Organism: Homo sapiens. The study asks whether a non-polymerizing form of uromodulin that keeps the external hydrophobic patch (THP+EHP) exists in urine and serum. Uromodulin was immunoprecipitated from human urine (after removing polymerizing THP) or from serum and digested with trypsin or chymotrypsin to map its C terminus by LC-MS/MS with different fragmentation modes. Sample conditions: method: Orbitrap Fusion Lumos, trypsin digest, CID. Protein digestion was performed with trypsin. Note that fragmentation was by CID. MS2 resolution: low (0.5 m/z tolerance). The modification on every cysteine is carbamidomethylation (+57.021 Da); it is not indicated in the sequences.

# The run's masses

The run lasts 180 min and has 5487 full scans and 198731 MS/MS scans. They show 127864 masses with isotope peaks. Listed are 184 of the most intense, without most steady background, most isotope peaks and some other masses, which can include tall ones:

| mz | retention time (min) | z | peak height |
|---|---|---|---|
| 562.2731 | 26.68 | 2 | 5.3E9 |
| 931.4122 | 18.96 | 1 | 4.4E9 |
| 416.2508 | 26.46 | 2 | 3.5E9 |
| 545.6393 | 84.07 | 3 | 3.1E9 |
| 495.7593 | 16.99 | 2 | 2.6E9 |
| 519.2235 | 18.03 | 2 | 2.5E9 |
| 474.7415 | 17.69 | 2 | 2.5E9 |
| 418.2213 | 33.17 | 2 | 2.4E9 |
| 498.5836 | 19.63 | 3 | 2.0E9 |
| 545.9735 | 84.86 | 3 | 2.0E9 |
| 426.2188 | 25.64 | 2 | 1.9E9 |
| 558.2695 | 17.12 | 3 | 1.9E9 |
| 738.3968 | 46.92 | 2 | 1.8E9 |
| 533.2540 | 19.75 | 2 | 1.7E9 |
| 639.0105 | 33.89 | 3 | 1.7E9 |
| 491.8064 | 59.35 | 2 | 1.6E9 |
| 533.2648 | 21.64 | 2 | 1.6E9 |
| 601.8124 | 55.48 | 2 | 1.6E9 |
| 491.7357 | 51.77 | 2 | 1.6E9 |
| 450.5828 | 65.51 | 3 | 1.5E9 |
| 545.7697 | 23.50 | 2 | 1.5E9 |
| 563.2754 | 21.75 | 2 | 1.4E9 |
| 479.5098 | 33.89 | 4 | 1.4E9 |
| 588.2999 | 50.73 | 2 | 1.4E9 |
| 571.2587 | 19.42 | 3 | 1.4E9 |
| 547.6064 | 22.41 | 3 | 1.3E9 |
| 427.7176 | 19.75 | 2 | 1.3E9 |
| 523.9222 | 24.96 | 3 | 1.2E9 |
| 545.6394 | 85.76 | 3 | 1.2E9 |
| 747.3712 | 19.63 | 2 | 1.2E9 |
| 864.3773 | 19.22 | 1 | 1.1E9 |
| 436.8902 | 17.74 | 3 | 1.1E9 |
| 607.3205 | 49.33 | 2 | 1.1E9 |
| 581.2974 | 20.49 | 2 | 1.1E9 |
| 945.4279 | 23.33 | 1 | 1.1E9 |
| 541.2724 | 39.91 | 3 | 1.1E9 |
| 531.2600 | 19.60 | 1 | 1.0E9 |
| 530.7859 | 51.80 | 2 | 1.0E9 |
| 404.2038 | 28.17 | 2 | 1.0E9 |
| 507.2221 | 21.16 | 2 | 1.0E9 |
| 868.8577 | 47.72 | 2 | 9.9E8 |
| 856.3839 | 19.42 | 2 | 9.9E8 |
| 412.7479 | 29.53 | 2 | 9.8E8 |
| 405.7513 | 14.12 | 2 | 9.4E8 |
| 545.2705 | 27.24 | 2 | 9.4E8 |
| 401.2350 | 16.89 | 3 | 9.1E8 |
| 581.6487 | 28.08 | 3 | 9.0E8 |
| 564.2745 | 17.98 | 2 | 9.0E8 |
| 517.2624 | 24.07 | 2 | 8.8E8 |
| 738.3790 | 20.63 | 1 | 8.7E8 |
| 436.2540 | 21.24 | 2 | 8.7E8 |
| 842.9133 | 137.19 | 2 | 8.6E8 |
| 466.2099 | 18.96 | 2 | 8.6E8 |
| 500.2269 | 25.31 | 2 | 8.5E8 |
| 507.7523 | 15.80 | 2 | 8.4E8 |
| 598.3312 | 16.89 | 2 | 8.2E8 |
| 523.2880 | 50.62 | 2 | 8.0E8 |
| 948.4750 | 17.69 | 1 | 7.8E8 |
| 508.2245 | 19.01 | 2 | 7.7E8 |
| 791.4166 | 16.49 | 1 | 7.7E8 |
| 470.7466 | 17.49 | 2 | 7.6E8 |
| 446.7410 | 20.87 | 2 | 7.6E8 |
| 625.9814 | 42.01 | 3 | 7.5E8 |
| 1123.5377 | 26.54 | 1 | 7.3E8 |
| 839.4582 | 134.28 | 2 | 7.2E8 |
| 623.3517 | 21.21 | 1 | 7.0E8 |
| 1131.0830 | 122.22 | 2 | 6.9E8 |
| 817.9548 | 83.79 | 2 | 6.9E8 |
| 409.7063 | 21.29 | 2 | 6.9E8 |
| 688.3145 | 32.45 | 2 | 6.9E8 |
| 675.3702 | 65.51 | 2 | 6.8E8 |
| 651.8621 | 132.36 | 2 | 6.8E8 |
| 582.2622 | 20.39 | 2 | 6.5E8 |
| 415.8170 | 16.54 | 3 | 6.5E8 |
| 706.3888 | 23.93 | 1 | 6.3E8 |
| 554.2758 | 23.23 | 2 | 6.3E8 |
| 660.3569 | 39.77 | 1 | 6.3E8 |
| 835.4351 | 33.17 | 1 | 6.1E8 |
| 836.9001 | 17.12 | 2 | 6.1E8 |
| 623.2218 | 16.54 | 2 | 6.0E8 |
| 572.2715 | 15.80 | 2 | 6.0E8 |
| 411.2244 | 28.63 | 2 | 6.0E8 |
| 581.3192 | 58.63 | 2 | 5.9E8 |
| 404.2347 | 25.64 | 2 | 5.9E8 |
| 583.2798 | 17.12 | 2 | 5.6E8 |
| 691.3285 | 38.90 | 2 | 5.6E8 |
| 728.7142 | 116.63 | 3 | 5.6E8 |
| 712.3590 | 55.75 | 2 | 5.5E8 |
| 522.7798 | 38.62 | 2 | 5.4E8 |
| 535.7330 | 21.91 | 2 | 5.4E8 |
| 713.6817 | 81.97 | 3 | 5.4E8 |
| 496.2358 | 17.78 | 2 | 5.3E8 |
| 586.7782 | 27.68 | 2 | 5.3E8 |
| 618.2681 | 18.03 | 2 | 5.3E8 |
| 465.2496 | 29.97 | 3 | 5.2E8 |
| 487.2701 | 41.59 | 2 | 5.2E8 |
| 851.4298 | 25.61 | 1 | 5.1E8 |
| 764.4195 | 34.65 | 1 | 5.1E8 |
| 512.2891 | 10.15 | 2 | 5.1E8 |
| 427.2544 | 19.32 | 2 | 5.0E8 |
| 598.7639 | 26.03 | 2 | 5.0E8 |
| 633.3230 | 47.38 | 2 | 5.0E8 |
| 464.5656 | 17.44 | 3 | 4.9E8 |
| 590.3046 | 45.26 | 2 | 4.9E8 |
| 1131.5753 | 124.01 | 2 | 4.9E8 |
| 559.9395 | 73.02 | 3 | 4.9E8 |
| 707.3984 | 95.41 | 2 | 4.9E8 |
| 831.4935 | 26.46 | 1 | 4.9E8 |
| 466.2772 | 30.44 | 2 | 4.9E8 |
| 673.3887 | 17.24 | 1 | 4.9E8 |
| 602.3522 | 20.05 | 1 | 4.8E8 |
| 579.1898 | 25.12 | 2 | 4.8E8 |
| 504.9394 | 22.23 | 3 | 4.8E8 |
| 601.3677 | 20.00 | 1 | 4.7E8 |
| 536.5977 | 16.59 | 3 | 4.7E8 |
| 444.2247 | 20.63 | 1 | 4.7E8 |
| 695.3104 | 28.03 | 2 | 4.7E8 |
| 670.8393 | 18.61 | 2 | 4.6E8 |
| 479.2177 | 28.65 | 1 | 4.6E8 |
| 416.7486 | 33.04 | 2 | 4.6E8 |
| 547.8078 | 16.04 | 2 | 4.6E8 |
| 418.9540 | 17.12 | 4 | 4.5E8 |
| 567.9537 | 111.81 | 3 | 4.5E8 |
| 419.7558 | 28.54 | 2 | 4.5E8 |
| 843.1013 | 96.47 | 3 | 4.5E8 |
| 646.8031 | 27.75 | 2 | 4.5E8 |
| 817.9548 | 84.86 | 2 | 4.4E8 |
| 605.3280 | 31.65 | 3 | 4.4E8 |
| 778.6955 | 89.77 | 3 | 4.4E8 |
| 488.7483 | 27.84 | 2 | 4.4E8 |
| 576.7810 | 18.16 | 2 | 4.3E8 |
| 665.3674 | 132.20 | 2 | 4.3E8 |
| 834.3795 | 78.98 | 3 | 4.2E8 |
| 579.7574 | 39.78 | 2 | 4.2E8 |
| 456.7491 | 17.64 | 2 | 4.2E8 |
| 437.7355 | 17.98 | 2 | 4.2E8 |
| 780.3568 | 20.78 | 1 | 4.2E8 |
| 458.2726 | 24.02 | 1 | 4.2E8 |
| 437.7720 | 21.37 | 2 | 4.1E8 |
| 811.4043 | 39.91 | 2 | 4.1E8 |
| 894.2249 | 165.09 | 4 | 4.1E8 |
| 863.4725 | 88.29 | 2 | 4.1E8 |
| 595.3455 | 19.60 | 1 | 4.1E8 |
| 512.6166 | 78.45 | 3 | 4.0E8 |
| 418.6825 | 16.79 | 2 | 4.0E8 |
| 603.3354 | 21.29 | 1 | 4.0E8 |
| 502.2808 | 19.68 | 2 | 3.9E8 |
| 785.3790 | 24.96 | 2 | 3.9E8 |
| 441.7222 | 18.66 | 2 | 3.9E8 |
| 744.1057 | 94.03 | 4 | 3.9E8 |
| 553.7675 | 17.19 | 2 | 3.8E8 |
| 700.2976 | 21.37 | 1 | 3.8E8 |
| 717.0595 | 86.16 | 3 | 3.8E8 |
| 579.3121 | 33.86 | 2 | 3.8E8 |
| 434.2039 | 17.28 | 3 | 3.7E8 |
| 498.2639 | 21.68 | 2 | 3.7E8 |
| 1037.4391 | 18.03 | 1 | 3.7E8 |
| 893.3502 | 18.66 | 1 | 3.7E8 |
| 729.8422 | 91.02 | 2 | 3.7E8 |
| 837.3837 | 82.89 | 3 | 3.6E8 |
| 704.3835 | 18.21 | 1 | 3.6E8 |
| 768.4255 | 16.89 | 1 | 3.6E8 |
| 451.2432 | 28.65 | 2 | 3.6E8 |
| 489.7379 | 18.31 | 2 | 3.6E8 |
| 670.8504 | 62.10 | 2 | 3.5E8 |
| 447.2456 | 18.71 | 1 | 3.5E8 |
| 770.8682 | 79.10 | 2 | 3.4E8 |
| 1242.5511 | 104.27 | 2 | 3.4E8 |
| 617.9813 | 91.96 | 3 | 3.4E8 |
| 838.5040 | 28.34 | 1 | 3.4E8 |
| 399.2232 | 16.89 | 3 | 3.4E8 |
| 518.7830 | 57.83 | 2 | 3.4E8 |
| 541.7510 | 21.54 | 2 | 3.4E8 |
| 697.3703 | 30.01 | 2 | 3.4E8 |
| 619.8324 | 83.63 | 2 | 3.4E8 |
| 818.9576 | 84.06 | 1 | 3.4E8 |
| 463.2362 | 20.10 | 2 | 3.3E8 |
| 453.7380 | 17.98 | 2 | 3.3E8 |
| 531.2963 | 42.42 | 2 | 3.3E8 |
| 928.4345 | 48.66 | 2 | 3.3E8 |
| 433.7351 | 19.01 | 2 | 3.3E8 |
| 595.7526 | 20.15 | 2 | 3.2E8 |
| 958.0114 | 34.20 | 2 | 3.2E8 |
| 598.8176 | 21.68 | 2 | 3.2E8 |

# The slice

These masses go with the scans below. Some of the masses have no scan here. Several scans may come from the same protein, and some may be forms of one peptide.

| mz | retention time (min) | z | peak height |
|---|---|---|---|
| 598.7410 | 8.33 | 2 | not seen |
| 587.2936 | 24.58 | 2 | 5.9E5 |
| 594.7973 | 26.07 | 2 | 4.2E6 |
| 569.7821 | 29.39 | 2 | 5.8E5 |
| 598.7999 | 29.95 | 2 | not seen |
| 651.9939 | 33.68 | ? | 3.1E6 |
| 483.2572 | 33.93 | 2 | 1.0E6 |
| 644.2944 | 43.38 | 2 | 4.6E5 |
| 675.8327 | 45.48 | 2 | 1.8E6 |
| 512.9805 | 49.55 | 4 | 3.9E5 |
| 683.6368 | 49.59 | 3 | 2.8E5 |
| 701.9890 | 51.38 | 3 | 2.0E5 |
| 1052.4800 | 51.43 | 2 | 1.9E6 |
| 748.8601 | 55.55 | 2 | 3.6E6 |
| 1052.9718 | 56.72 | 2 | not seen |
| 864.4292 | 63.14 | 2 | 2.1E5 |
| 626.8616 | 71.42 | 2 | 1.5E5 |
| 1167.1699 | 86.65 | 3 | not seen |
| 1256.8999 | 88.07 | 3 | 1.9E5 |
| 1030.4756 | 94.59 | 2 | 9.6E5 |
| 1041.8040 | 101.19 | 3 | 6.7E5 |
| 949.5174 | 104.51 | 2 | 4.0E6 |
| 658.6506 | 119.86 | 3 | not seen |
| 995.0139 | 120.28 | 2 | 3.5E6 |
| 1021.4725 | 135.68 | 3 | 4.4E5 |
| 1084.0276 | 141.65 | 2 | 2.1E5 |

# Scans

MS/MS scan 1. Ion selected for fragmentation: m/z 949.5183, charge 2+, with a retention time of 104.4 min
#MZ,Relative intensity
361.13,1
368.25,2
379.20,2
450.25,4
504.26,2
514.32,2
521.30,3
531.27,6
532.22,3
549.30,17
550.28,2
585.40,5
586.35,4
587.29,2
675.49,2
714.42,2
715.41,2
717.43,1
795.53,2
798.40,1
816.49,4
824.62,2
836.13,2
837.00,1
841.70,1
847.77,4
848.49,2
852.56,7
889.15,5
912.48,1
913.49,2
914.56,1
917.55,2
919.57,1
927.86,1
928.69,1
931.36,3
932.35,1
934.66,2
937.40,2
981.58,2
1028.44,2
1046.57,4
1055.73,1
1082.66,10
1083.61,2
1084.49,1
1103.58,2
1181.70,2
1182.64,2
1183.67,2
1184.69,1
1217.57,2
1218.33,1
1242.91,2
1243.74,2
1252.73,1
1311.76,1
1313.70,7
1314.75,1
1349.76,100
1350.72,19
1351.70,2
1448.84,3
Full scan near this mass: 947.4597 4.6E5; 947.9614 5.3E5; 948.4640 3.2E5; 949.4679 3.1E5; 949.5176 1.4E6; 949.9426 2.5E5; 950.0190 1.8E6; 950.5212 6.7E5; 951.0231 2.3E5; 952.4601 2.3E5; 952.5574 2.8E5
Peptide call: YSQAVPAVTEGPIPEVLK (0.99)
Interpreted peaks: 450.25 [b4]; 521.30 [a5]; 531.27 [b5-H2O]; 549.30 [b5]; 550.28 [b5 13C]; 585.40 [y5]; 795.53 [y7]; 816.49 [b8]; 852.56 [y8]; 917.55 [b9]; 981.58 [y9]; 1046.57 [b10]; 1082.66 [y10]; 1083.61 [y10 13C]; 1103.58 [b11]; 1181.70 [y11]; 1183.67 [b12-NH3]; 1184.69 [b12-NH3 13C]; 1313.70 [b13]; 1314.75 [b13 13C]; 1349.76 [y13]; 1350.72 [y13 13C]; 1448.84 [y14]

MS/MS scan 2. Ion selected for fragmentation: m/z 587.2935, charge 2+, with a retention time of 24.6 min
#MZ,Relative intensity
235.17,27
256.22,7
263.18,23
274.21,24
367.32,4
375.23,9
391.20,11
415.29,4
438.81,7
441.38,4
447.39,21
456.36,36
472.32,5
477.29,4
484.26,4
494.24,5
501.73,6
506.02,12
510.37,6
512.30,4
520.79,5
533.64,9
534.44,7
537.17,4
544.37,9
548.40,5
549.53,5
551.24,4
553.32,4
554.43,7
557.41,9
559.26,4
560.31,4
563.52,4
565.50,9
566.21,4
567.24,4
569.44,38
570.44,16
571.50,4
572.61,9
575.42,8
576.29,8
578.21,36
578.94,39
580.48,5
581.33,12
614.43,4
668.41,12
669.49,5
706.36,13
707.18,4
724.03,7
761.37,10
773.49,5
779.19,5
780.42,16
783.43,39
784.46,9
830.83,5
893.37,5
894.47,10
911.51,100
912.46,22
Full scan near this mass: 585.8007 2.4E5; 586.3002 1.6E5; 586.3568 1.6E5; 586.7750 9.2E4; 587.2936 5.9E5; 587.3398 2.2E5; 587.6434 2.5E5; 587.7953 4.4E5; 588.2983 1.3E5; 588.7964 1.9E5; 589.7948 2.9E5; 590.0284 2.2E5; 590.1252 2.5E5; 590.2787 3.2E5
Peptide call: YVQN[+0.9840]GTYTVK (0.98)
Interpreted peaks: 235.17 [a2]; 263.18 [b2]; 391.20 [b3]; 447.39 [y8-H2O++]; 456.36 [y8++]; 506.02 [y9++]; 510.37 [y4]; 578.21 [precursor-H2O++]; 668.41 [y6]; 669.49 [y6 13C]; 783.43 [y7]; 784.46 [y7 13C]; 894.47 [y8-NH3]; 911.51 [y8]; 912.46 [y8 13C]

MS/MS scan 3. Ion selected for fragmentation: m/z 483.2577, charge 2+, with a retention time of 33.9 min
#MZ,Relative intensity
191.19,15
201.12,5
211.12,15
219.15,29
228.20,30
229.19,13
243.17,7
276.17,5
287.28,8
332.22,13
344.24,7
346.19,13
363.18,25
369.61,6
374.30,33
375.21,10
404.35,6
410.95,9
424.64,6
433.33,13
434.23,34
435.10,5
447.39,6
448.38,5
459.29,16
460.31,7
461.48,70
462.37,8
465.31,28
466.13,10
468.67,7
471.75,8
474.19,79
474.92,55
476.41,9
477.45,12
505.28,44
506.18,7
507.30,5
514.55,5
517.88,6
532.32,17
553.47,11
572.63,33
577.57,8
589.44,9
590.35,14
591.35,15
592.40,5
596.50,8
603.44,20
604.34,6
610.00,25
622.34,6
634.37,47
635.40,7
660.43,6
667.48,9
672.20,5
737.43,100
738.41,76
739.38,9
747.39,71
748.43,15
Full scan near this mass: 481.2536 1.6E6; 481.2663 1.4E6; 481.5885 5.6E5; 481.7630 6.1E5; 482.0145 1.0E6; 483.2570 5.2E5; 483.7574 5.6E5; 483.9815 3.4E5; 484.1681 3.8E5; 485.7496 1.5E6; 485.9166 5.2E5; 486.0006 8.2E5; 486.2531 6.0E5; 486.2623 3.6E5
Peptide call: FALEAASTR (0.99)
Interpreted peaks: 191.19 [a2]; 201.12 [b2-H2O]; 219.15 [b2]; 276.17 [y2]; 332.22 [b3]; 346.19 [y3-NH3]; 363.18 [y3]; 374.30 [y7++]; 434.23 [y4]; 435.10 [y4 13C]; 474.19 [precursor-H2O++]; 505.28 [y5]; 506.18 [y5 13C]; 532.32 [b5]; 603.44 [b6]; 604.34 [b6 13C]; 634.37 [y6]; 635.40 [y6 13C]; 747.39 [y7]; 748.43 [y7 13C]

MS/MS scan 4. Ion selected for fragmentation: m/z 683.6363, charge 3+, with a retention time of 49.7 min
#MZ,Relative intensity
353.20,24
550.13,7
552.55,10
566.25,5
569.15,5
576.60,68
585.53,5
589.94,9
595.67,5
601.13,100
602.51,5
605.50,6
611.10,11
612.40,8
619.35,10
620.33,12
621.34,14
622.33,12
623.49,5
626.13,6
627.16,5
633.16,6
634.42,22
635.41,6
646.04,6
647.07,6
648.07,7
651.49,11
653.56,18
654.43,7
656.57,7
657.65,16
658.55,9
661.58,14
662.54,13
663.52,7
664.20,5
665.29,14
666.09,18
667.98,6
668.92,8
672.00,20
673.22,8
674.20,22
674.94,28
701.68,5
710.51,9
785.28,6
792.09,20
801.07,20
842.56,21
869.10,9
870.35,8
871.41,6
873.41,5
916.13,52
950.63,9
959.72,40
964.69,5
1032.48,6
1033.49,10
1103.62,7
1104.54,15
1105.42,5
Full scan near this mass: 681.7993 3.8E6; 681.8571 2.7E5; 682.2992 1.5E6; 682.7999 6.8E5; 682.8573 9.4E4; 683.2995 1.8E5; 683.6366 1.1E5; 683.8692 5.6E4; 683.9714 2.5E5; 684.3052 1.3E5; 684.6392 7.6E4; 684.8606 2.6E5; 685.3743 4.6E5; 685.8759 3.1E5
Peptide call: MSFTYQIADCNRDYHK (0.90)
Interpreted peaks: 589.94 [y9++]; 611.10 [y14+++]; 710.51 [y11++]; 792.09 [y12++]; 842.56 [y13++]; 916.13 [y14++]; 959.72 [y15++]

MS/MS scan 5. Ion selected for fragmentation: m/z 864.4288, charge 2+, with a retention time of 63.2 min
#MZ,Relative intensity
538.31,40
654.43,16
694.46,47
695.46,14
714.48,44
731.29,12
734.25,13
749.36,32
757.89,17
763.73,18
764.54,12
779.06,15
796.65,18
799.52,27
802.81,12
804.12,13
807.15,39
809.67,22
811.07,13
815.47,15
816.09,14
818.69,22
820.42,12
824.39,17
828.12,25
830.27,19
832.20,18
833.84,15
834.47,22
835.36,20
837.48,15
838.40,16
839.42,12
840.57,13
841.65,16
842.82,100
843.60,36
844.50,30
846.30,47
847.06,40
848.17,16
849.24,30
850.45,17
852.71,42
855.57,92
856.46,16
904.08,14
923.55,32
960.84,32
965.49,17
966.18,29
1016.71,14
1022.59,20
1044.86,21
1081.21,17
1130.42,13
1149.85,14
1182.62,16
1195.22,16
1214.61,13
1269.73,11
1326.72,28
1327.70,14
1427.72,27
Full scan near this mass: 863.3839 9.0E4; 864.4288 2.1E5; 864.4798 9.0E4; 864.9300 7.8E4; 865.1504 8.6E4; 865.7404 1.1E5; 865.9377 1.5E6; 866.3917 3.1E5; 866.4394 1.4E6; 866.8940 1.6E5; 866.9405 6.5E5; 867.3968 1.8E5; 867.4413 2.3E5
Peptide call: [+43.0058]-SAVTGSCVNDGVHIIR (0.70)
Interpreted peaks: 538.31 [y4]; 694.46 [y6]; 695.46 [y6 13C]; 714.48 [y13++]; 799.52 [y15++]; 855.57 [precursor-H2O++]; 923.55 [y8]; 1022.59 [y9]; 1182.62 [y10]; 1269.73 [y11]; 1326.72 [y12]; 1427.72 [y13]

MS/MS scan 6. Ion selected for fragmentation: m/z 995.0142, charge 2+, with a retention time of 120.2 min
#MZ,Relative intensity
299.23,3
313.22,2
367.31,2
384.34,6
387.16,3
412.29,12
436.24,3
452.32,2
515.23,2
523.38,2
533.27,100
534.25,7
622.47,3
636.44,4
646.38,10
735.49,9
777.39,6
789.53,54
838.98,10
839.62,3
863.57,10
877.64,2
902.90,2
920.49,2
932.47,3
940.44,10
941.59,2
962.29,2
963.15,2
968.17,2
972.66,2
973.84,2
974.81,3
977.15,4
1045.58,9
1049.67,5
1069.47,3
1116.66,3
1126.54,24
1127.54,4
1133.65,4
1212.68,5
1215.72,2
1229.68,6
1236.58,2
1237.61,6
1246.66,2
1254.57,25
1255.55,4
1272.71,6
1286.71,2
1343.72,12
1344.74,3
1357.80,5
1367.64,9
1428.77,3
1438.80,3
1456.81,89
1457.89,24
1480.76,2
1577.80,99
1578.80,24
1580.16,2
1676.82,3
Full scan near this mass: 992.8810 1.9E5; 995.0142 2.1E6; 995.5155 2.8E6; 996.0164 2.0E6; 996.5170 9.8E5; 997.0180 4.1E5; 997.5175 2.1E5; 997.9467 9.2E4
Peptide call: AIGAVPLIQGEYMIPCEK (0.99)
Interpreted peaks: 313.22 [b4]; 384.34 [a5]; 412.29 [b5]; 436.24 [y3]; 515.23 [y4-H2O]; 533.27 [y4]; 534.25 [y4 13C]; 622.47 [b7]; 646.38 [y5]; 735.49 [b8]; 777.39 [y6]; 789.53 [y13++]; 838.98 [y14++]; 863.57 [b9]; 902.90 [y16++]; 920.49 [b10]; 940.44 [y7]; 941.59 [y7 13C]; 1049.67 [b11]; 1069.47 [y8]; 1126.54 [y9]; 1127.54 [y9 13C]; 1212.68 [b12]; 1236.58 [y10-H2O]; 1237.61 [y10-NH3]; 1254.57 [y10]; 1255.55 [y10 13C]; 1343.72 [b13]; 1344.74 [b13 13C]; 1367.64 [y11]; 1428.77 [a14]; 1438.80 [b14-H2O]; 1456.81 [b14]; 1457.89 [b14 13C]; 1480.76 [y12]; 1577.80 [y13]; 1578.80 [y13 13C]; 1676.82 [y14]

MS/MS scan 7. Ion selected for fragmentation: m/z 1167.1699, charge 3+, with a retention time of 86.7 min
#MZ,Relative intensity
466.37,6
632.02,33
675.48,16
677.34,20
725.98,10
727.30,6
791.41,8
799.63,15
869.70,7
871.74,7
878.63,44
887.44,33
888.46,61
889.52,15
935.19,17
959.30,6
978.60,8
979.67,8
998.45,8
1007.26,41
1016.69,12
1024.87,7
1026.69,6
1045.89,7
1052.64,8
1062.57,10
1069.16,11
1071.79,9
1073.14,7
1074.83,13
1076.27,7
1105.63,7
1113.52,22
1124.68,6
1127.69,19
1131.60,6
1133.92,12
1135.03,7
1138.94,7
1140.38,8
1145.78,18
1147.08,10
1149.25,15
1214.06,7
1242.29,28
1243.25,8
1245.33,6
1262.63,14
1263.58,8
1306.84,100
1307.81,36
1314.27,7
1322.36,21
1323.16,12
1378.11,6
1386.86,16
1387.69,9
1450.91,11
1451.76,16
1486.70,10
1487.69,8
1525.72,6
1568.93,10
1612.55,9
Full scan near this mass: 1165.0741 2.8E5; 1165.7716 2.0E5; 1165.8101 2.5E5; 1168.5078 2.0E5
Peptide call: FESSM[+15.9949]EECGGDLQGSIGTFTSPNYPNPNPHGR at M+1 (0.55) or FESSM[+15.9949]EECGGDLQ[+0.9840]GSIGTFTSPNYPNPNPHGR (0.25)
A deamidated peptide is hard to tell from a heavier isotope of the unmodified one.
Interpreted peaks (best match): 466.37 [y4]; 632.02 [y11++]; 675.48 [y12++]; 677.34 [y6]; 725.98 [y13++]; 727.30 [b6]; 791.41 [y7]; 799.63 [y14++]; 878.63 [y16++]; 888.46 [y8]; 889.52 [y8 13C]; 935.19 [y17++]; 978.60 [y18++]; 1007.26 [y19++]; 1024.87 [b19++]; 1045.89 [y29+++]; 1127.69 [y21++]; 1242.29 [y24++]; 1245.33 [b11]; 1262.63 [y11]; 1263.58 [y11 13C]; 1322.36 [y25++]; 1386.86 [y26++]; 1486.70 [b13]; 1487.69 [b13 13C]; 1525.72 [b14-H2O]; 1612.55 [b15-H2O]

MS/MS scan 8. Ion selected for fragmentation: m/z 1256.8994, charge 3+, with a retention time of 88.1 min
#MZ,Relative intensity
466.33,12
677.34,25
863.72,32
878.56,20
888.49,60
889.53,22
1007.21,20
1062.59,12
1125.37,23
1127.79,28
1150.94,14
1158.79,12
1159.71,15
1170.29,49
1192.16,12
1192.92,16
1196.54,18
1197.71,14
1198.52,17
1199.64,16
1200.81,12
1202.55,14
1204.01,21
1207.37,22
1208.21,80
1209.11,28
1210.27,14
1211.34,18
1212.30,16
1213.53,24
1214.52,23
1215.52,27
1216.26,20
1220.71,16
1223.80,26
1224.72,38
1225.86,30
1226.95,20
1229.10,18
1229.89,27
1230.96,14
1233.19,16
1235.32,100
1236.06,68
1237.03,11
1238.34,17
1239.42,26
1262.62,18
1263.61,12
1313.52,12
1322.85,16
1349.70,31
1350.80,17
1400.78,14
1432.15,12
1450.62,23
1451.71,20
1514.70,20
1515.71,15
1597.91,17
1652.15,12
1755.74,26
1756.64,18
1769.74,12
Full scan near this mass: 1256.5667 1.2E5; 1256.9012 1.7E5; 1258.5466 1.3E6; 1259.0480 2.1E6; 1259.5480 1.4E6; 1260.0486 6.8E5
Peptide call: LRFESSM[+15.9949]EECGGDLQGSIGTFTSPNYPNPNPHGR at M+1 (0.80) or LRFESSM[+15.9949]EECGGDLQ[+0.9840]GSIGTFTSPNYPNPNPHGR (0.05)
A deamidated peptide is hard to tell from a heavier isotope of the unmodified one.
Interpreted peaks (best match): 466.33 [y4]; 677.34 [y6]; 878.56 [b15++ or y16++]; 888.49 [y8]; 889.53 [y8 13C]; 1007.21 [y19++ or b18++]; 1125.37 [b9]; 1127.79 [y21++]; 1159.71 [b21++]; 1213.53 [y23++]; 1233.19 [y24-H2O++]; 1262.62 [y11]; 1263.61 [y11 13C]; 1349.70 [y12]; 1350.80 [y12 13C]; 1450.62 [y13]; 1451.71 [y13 13C]; 1514.70 [b13]; 1515.71 [b13 13C]; 1597.91 [y14]; 1652.15 [b30++]; 1755.74 [y16 or b15]

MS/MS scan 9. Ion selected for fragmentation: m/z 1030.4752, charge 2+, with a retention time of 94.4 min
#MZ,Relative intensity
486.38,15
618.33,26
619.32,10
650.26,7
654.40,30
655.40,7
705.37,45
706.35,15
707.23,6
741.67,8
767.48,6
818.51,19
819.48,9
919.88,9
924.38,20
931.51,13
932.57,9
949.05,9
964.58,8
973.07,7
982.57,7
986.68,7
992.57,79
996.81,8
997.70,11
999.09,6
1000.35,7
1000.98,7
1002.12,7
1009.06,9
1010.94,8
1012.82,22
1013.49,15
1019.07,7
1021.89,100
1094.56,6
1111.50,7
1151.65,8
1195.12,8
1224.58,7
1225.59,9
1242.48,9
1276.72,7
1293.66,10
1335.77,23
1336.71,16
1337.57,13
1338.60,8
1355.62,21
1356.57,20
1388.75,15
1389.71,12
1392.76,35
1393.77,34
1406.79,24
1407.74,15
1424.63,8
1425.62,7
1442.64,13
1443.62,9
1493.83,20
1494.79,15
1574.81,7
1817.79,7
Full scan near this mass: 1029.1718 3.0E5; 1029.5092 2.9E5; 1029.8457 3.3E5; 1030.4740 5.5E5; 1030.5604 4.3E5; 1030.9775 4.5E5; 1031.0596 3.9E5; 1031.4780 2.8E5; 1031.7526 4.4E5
Peptide call: CGSN[+0.9840]FTGPSGYIISPNYPK (0.80)
Interpreted peaks: 618.33 [y5]; 619.32 [y5 13C]; 650.26 [b6-H2O]; 705.37 [y6]; 706.35 [y6 13C]; 818.51 [y7]; 819.48 [y7 13C]; 931.51 [y8]; 932.57 [y8 13C]; 1021.89 [precursor-H2O++]; 1094.56 [y9]; 1111.50 [b11-H2O]; 1151.65 [y10]; 1224.58 [b12-H2O]; 1225.59 [b12-NH3]; 1242.48 [b12]; 1335.77 [y12]; 1336.71 [y12 13C]; 1355.62 [b13]; 1356.57 [b13 13C]; 1392.76 [y13]; 1393.77 [y13 13C]; 1424.63 [b14-H2O]; 1442.64 [b14]; 1443.62 [b14 13C]; 1493.83 [y14]; 1494.79 [y14 13C]

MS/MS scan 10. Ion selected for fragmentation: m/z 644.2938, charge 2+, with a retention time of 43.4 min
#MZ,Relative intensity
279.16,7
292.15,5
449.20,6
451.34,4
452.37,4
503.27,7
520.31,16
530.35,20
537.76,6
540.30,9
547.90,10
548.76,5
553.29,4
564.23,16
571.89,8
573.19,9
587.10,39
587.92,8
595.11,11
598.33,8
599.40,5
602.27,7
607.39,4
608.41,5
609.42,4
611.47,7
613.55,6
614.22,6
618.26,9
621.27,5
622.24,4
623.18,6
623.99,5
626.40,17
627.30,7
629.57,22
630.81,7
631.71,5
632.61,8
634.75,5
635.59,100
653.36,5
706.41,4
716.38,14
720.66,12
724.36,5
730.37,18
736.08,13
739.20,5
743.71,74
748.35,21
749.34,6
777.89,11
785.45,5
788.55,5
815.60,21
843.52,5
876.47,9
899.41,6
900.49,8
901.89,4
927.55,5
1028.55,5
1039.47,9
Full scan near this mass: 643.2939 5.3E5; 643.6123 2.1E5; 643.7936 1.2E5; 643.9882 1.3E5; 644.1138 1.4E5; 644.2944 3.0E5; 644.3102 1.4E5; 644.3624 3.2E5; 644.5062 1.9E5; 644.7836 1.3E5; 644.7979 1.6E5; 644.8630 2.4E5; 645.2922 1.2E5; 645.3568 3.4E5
Peptide call: FTYQIADCNR (0.99)
Interpreted peaks: 449.20 [y3]; 520.31 [y8++]; 540.30 [b4]; 564.23 [y4]; 618.26 [y5-NH3]; 635.59 [precursor-H2O++]; 653.36 [b5]; 706.41 [b6-H2O]; 724.36 [b6]; 730.37 [y6-H2O]; 748.35 [y6]; 749.34 [y6 13C]; 876.47 [y7]; 1039.47 [y8]

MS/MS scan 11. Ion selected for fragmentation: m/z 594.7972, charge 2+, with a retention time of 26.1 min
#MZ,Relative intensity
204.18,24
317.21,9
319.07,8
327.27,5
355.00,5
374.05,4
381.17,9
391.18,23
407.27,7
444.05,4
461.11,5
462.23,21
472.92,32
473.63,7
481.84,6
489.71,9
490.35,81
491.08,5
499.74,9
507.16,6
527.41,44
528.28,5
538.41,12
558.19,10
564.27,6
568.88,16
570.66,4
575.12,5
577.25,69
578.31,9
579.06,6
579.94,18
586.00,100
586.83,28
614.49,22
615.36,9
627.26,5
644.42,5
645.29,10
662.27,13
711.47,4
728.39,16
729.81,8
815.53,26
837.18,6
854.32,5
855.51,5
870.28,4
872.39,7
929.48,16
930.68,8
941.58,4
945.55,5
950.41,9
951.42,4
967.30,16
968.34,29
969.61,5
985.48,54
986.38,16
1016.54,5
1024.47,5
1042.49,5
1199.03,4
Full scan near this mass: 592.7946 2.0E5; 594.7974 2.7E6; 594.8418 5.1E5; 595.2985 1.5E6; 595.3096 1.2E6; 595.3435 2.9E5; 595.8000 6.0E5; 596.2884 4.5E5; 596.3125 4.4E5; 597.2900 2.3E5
Peptide call: N[+0.9840]GSNSNSPLLGK (0.95)
Interpreted peaks: 204.18 [y2]; 317.21 [y3]; 374.05 [b4]; 444.05 [b5-NH3]; 461.11 [b5]; 527.41 [y5]; 528.28 [y5 13C]; 558.19 [b6-NH3]; 575.12 [b6]; 586.00 [precursor-H2O++]; 614.49 [y6]; 615.36 [y6 13C]; 645.29 [b7-NH3]; 662.27 [b7]; 711.47 [y7-NH3]; 728.39 [y7]; 815.53 [y8]; 854.32 [b9-H2O]; 855.51 [b9-NH3]; 872.39 [b9]; 929.48 [y9]; 930.68 [y9 13C]; 985.48 [b10]; 986.38 [b10 13C]; 1016.54 [y10]; 1024.47 [b11-H2O]; 1042.49 [b11]

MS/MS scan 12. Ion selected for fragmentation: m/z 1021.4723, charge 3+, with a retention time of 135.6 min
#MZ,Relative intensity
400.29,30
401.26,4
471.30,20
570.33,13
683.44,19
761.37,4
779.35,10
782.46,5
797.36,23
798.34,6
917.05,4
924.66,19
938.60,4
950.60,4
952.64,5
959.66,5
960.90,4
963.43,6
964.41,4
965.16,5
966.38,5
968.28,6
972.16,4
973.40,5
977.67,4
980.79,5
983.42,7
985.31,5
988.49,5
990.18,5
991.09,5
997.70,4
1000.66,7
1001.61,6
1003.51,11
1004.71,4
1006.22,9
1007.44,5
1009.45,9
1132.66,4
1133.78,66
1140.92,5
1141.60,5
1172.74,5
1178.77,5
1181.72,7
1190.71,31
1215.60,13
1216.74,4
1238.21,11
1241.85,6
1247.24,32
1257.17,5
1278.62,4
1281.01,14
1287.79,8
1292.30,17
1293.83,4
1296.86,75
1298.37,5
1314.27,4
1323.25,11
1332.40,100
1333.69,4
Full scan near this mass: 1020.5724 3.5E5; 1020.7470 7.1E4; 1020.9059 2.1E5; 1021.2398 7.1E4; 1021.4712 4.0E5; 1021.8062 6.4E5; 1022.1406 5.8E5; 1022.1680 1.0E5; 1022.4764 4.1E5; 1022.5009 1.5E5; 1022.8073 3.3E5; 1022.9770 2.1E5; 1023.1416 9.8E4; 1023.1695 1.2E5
Peptide call: GSFTSPGYPGTYPNN[+0.9840]TYCEWVLVAPAGR (0.50) or GSFTSPGYPGTYPN[+0.9840]NTYCEWVLVAPAGR (0.35)
The fragments leave the site open.
Interpreted peaks (best match): 400.29 [y4]; 401.26 [y4 13C]; 471.30 [y5]; 570.33 [y6]; 683.44 [y7]; 761.37 [y13++]; 779.35 [b8-H2O]; 782.46 [y8]; 797.36 [b8]; 798.34 [b8 13C]; 924.66 [y16++]; 950.60 [y9-H2O]; 983.42 [b18++]; 1006.22 [y17++]; 1133.78 [y20++]; 1190.71 [b21++]; 1215.60 [b12]; 1216.74 [b12 13C]; 1238.21 [b22-H2O++]; 1247.24 [b22++]; 1287.79 [b23-H2O++]; 1292.30 [y23++]; 1296.86 [b23++]; 1323.25 [b24-H2O++]; 1332.40 [b24++]

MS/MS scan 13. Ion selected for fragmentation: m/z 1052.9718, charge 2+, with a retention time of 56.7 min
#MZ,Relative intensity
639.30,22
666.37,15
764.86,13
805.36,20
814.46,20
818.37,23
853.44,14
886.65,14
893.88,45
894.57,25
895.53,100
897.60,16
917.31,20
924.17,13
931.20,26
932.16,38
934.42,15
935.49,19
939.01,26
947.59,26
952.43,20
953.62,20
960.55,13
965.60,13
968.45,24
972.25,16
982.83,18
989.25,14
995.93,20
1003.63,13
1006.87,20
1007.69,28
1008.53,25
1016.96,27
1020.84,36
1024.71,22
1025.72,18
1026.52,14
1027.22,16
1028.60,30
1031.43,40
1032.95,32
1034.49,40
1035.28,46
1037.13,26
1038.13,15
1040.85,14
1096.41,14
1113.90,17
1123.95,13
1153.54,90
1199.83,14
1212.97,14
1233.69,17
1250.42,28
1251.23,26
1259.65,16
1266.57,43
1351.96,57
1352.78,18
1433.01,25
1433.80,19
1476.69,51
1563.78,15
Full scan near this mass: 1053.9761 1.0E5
Peptide call: NGGSPESPIIGQYCGN[+0.9840]SNPR (0.65) or NGGSPESPIIGQYCGNSN[+0.9840]PR (0.30)
The fragments leave the site open.
Interpreted peaks (best match): 805.36 [y7]; 895.53 [y16++]; 934.42 [b10-H2O]; 935.49 [b10-NH3]; 939.01 [y17++]; 952.43 [b10]; 968.45 [y8]; 995.93 [y19++]; 1096.41 [y9]; 1153.54 [y10]; 1266.57 [y11]; 1476.69 [y13]; 1563.78 [y14]

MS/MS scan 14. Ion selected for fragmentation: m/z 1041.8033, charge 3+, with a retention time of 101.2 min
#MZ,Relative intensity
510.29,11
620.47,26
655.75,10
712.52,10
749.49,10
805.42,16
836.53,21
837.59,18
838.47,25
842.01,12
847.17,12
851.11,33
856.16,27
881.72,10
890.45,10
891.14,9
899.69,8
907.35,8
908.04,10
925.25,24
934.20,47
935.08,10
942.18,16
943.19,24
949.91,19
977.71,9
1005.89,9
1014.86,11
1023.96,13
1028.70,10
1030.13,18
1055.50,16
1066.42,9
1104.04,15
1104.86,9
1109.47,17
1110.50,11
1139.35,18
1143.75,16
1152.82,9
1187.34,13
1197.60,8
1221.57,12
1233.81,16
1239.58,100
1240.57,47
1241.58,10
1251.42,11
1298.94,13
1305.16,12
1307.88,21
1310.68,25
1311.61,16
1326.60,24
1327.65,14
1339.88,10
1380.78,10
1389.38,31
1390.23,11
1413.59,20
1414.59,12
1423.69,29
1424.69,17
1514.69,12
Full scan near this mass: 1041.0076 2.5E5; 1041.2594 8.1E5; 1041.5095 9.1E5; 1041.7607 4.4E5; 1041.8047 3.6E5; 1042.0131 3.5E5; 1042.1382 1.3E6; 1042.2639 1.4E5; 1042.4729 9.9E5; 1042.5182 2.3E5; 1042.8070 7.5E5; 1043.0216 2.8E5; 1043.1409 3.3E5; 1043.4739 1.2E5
Peptide call: SDSVTSDRGYEIIWTSSPSGCGGTLYGDR (0.99)
Interpreted peaks: 510.29 [y4]; 620.47 [y12++]; 712.52 [b13++]; 805.42 [b14++]; 838.47 [y8]; 851.11 [y16++]; 856.16 [b15++]; 890.45 [b16-H2O++]; 899.69 [b16++]; 907.35 [y17++]; 934.20 [b17-H2O++]; 943.19 [b17++]; 1028.70 [y19++]; 1055.50 [y10]; 1143.75 [b21++]; 1197.60 [b11]; 1221.57 [y12-H2O]; 1239.58 [y12]; 1240.57 [y12 13C]; 1251.42 [b24++]; 1307.88 [b25++]; 1310.68 [b12]; 1311.61 [b12 13C]; 1326.60 [y13]; 1327.65 [y13 13C]; 1389.38 [b26++]; 1413.59 [y14]; 1414.59 [y14 13C]; 1423.69 [b13]; 1424.69 [b13 13C]; 1514.69 [y15]

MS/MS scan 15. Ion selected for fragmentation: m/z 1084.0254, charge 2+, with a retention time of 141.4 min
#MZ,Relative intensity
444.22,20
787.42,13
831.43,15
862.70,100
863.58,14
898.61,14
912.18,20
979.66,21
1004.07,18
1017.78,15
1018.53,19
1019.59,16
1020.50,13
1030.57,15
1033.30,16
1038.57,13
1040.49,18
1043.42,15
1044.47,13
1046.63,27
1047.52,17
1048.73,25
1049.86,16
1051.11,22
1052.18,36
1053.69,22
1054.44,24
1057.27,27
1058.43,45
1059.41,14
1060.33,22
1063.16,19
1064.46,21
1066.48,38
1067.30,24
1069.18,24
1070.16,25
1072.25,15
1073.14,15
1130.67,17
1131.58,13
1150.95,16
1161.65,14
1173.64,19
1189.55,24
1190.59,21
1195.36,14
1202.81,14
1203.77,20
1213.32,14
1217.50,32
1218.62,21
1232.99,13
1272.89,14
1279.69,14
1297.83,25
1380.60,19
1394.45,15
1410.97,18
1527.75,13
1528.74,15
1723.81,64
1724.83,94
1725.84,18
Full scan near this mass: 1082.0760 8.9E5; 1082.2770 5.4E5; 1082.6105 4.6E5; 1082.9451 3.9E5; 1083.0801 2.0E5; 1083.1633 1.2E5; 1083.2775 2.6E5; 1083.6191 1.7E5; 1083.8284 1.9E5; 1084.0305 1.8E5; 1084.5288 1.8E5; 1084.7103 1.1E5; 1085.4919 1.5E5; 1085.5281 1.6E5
Peptide call: N[+0.9840]ASAVPVFYSSMSTAM[+15.9949]VIFK (0.40) or N[+0.9840]ASAVPVFYSSM[+15.9949]STAMVIFK (0.35)
The fragments leave the site open.
Interpreted peaks (best match): 444.22 [b5]; 787.42 [b8]; 862.70 [y15++]; 912.18 [y16++ or y8]; 1043.42 [y9]; 1130.67 [y10]; 1131.58 [y10 13C]; 1217.50 [y11]; 1218.62 [y11 13C]; 1380.60 [y12]; 1527.75 [y13]; 1528.74 [y13 13C]; 1723.81 [y15]

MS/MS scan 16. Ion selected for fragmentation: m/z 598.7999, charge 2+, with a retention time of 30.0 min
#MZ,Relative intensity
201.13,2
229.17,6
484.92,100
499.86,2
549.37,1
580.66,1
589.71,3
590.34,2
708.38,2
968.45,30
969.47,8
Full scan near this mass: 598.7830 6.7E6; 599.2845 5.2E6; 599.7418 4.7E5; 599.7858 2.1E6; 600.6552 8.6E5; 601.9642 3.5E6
Peptide call: VTDGSVTASGFR (0.60)
Interpreted peaks: 201.13 [b2]; 589.71 [precursor-H2O++]

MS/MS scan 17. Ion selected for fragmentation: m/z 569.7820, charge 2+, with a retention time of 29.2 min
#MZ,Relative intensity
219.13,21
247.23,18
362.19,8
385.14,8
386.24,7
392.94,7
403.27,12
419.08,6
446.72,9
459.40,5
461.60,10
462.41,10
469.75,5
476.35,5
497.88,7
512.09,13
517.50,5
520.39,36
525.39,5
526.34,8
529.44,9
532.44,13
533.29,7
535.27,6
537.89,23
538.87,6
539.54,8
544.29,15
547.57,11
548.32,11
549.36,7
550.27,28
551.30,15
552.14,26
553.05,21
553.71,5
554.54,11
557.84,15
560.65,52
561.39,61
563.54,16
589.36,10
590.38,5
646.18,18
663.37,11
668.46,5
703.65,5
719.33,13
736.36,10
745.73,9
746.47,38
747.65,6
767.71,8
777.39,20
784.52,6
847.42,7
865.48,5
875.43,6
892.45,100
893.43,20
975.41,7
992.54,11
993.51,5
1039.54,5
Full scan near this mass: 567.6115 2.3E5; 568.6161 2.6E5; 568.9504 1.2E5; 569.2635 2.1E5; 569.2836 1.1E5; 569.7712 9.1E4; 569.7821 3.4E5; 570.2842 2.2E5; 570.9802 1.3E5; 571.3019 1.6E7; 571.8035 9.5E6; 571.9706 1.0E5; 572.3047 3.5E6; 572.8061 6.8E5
Peptide call: VFDNLM[+15.9949]QQK (0.99)
Interpreted peaks: 219.13 [a2]; 247.23 [b2]; 362.19 [b3]; 403.27 [y3]; 446.72 [y7++]; 476.35 [b4]; 520.39 [y8++]; 550.27 [y4]; 560.65 [precursor-H2O++]; 589.36 [b5]; 590.38 [b5 13C]; 663.37 [y5]; 719.33 [b6-NH3]; 736.36 [b6]; 777.39 [y6]; 847.42 [b7-NH3]; 875.43 [y7-NH3]; 892.45 [y7]; 893.43 [y7 13C]; 975.41 [b8-NH3]; 992.54 [b8]; 993.51 [b8 13C]; 1039.54 [y8]

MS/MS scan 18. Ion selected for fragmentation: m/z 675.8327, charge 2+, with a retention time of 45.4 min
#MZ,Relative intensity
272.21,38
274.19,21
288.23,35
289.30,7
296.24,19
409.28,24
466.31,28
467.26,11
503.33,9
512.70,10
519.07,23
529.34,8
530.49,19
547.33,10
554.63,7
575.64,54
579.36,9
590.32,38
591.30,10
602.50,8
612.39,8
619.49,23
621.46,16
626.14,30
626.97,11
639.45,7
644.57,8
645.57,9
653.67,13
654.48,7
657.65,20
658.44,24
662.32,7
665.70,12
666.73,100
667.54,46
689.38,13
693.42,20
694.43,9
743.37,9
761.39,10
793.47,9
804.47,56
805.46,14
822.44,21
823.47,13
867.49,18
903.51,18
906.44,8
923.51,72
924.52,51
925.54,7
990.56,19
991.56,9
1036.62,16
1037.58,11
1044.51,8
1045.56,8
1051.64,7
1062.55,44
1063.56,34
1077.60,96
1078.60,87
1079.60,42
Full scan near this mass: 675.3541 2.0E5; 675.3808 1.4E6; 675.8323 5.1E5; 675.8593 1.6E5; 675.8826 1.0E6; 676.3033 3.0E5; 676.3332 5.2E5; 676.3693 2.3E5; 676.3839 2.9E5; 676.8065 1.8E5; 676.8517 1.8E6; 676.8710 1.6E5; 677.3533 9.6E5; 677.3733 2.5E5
Peptide call: LCSSVN[+0.9840]VSNEIK (0.99)
Interpreted peaks: 274.19 [b2]; 503.33 [y4]; 529.34 [b5-H2O]; 547.33 [b5]; 590.32 [y5]; 591.30 [y5 13C]; 619.49 [y11++]; 662.32 [b6]; 666.73 [precursor-H2O++]; 689.38 [y6]; 743.37 [b7-H2O]; 761.39 [b7]; 804.47 [y7]; 805.46 [y7 13C]; 903.51 [y8]; 990.56 [y9]; 991.56 [y9 13C]; 1077.60 [y10]

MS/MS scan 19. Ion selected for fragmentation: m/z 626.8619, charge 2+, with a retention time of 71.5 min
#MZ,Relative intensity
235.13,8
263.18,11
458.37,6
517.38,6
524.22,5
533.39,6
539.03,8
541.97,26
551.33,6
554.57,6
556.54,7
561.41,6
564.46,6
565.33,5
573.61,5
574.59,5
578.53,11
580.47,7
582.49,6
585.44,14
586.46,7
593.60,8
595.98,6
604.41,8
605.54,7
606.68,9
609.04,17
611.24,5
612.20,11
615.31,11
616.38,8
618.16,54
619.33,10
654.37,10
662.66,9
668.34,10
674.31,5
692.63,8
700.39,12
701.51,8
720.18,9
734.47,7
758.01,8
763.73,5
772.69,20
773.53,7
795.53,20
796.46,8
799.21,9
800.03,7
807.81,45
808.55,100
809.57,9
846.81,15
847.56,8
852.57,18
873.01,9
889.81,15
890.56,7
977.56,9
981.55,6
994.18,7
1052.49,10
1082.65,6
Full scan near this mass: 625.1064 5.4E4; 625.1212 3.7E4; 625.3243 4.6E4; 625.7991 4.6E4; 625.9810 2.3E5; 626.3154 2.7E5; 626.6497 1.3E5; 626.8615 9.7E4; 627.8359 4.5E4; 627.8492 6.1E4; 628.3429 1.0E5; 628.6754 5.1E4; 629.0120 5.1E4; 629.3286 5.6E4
Relative to scan 1, the neutral mass is about 645.31 Da lighter. Recurring here: scan 1's y5, y7, y8, y9 and y10. Shifted by that mass: scan 1's b11 to 458.37 (b5 here), b13 to 668.34 (b7 here).
Peptide call: AVTEGPIPEVLK (0.80)
Interpreted peaks: 458.37 [b5]; 541.97 [y10++]; 585.44 [y5]; 586.46 [y5 13C]; 618.16 [precursor-H2O++]; 668.34 [b7]; 795.53 [y7]; 796.46 [y7 13C]; 852.57 [y8]; 981.55 [y9]; 1082.65 [y10]

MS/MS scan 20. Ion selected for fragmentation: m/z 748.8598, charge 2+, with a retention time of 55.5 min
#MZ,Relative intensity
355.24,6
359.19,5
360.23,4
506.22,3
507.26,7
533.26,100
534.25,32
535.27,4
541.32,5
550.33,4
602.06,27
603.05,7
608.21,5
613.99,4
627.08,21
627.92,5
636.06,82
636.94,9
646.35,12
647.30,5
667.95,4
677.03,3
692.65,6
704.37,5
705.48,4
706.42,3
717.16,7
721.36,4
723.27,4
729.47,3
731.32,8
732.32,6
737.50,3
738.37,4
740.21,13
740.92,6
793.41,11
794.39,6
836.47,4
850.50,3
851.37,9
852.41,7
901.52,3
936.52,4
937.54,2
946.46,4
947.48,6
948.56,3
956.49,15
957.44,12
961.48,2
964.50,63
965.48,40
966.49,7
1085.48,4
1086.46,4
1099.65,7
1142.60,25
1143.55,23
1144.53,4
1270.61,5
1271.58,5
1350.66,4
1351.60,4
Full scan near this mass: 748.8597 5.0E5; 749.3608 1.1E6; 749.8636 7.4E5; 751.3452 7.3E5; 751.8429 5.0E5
Against scan 6, the neutral mass is about 492.31 Da lighter. Shared peaks include that scan's y4 and y5. Moved by the same mass: that scan's b13 to 851.37 (b7 here), b14 to 964.50 (b8 here), y13 to 1085.48 (y8 here).
Peptide call: LIQGEYM[+15.9949]IPCEK (0.99)
Interpreted peaks: 355.24 [b3]; 533.26 [y4]; 534.25 [y4 13C]; 541.32 [b5]; 627.08 [y10-H2O++]; 636.06 [y10++]; 646.35 [y5]; 647.30 [y5 13C]; 704.37 [b6]; 740.21 [precursor-H2O++]; 793.41 [y6]; 794.39 [y6 13C]; 851.37 [b7]; 852.41 [b7 13C]; 936.52 [a8]; 946.46 [b8-H2O]; 947.48 [b8-NH3]; 948.56 [b8-NH3 13C]; 956.49 [y7]; 957.44 [y7 13C]; 964.50 [b8]; 965.48 [b8 13C]; 1085.48 [y8]; 1142.60 [y9]; 1270.61 [y10]; 1271.58 [y10 13C]; 1350.66 [b11]

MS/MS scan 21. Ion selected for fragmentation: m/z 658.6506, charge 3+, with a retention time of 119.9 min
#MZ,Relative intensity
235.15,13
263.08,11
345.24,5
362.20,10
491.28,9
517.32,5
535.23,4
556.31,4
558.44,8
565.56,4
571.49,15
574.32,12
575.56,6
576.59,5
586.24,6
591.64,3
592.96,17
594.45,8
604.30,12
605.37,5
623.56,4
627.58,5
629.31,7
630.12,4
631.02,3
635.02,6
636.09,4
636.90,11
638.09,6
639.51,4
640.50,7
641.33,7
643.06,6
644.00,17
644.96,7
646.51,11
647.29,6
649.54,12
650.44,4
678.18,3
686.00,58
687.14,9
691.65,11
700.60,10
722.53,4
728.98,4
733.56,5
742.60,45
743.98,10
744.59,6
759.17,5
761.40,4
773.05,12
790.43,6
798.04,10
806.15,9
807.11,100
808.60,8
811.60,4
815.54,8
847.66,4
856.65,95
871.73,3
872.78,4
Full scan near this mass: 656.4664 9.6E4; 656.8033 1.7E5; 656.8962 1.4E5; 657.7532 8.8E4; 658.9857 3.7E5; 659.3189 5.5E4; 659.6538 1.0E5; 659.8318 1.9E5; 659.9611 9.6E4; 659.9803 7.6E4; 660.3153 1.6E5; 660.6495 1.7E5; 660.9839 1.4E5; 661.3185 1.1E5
Peptide call: DFVEIWDNHTSGN[+0.9840]ILGR (0.75) or DFVEIWDN[+0.9840]HTSGNILGR (0.20)
The fragments leave the site open.
Interpreted peaks (best match): 235.15 [a2]; 263.08 [b2]; 345.24 [y3]; 362.20 [b3]; 491.28 [b4]; 571.49 [y15+++]; 592.96 [y11++]; 604.30 [b5]; 605.37 [b5 13C]; 629.31 [b10++]; 686.00 [y12++]; 742.60 [y13++]; 790.43 [b6]; 798.04 [y14-H2O++]; 807.11 [y14++]; 815.54 [b14++]; 856.65 [y15++]

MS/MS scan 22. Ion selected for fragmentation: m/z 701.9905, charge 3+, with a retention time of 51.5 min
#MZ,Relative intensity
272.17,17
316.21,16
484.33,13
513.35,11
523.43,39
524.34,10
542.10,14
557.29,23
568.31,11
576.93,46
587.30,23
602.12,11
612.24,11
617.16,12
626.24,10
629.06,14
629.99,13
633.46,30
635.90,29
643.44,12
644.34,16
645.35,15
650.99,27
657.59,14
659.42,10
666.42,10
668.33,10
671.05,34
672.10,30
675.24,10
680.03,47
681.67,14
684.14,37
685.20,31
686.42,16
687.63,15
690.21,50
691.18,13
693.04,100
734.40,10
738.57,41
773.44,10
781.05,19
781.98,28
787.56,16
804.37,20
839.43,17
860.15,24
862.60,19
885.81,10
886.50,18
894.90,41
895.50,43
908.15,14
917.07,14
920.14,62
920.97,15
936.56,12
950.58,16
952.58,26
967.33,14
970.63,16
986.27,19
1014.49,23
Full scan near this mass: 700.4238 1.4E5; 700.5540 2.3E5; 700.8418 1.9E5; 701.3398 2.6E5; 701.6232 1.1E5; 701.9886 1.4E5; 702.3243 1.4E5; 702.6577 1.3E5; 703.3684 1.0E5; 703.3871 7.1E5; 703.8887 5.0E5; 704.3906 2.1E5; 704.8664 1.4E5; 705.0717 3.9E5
Peptide call: NGGSPESPIIGQYCGNSNPR (0.99)
Interpreted peaks: 272.17 [y2]; 316.21 [b4]; 542.10 [b6]; 576.93 [y10++]; 587.30 [y5]; 612.24 [b7-NH3]; 633.46 [y11++]; 644.34 [y6]; 650.99 [b13++]; 690.21 [y12++]; 738.57 [y13++]; 781.98 [y14++]; 804.37 [y7]; 839.43 [b9]; 860.15 [b17++]; 894.90 [y16++]; 917.07 [b18++]; 952.58 [b10]; 967.33 [y8 or y18++]

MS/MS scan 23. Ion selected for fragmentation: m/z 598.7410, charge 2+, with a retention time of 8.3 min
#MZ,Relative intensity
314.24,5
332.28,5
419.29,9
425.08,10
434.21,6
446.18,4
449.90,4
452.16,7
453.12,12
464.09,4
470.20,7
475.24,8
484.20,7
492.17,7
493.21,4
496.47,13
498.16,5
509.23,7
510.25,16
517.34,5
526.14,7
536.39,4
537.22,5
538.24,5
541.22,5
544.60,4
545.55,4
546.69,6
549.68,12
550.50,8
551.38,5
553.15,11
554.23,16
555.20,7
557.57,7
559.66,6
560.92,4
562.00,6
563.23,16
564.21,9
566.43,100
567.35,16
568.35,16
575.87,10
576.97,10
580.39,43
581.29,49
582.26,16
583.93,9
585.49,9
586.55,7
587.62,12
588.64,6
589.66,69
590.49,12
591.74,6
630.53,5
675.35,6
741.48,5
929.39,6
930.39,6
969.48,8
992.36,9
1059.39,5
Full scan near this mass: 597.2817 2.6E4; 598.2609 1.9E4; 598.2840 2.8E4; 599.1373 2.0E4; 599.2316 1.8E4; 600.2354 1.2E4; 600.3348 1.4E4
Peptide call: no confident match

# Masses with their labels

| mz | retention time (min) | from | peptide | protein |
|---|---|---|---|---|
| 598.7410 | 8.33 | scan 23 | unknown | - |
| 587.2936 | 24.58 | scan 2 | YVQN[+0.9840]GTYTVK | DSG2 |
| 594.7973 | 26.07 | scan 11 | N[+0.9840]GSNSNSPLLGK | CUBN |
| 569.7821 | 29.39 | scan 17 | VFDNLM[+15.9949]QQK | CTSD |
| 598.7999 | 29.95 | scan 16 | VTDGSVTASGFR (uncertain) | CUBN, if the peptide is right |
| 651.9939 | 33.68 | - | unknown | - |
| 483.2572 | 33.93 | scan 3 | FALEAASTR | CUBN |
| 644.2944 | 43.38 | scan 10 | FTYQIADCNR | CUBN |
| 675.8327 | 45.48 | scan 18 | LCSSVN[+0.9840]VSNEIK | CUBN |
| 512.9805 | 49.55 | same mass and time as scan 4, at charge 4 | MSFTYQIADCNRDYHK | CUBN |
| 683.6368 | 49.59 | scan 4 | MSFTYQIADCNRDYHK | CUBN |
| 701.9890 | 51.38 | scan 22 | NGGSPESPIIGQYCGNSNPR | CUBN |
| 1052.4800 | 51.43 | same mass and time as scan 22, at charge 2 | NGGSPESPIIGQYCGNSNPR | CUBN |
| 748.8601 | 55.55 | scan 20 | LIQGEYM[+15.9949]IPCEK | CTSD |
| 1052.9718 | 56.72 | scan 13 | NGGSPESPIIGQYCGN[+0.9840]SNPR (site uncertain) | CUBN |
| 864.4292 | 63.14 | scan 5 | [+43.0058]-SAVTGSCVNDGVHIIR (uncertain) | CUBN, if the peptide is right |
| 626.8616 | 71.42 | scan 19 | AVTEGPIPEVLK (uncertain) | CTSD, if the peptide is right |
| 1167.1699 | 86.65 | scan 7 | FESSM[+15.9949]EECGGDLQGSIGTFTSPNYPNPNPHGR at M+1 (uncertain) | CUBN, if the peptide is right |
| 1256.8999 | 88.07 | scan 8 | LRFESSM[+15.9949]EECGGDLQGSIGTFTSPNYPNPNPHGR at M+1 (uncertain) | CUBN |
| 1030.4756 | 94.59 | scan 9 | CGSN[+0.9840]FTGPSGYIISPNYPK (uncertain) | CUBN, if the peptide is right |
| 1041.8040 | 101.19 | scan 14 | SDSVTSDRGYEIIWTSSPSGCGGTLYGDR | CUBN |
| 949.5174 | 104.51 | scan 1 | YSQAVPAVTEGPIPEVLK | CTSD |
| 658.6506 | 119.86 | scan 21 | DFVEIWDNHTSGN[+0.9840]ILGR (site uncertain) | CUBN |
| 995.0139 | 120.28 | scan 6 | AIGAVPLIQGEYMIPCEK | CTSD |
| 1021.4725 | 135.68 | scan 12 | GSFTSPGYPGTYPNN[+0.9840]TYCEWVLVAPAGR (site uncertain) | CUBN |
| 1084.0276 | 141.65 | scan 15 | N[+0.9840]ASAVPVFYSSMSTAM[+15.9949]VIFK (only a guess) | CUBN, if the peptide is right |

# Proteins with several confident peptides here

- Scans 1, 6, 17 and 20: 4 peptides of Cathepsin D (CTSD, P07339). These scans cover residues 55-72, 214-222 and 314-331 of its 412 residues. Scan 19 may belong here too.
- Scans 3, 4, 8, 10, 11, 12, 13, 14, 18, 21 and 22: 10 peptides of Cubilin (CUBN, O60494). These scans cover residues 2393-2409, 2443-2476, 2526-2537, 2751-2770, 3204-3212, 3386-3401, 3457-3468 and 3491-3547 of its 3623 residues. Scans 5, 7, 9, 15 and 16 may belong here too.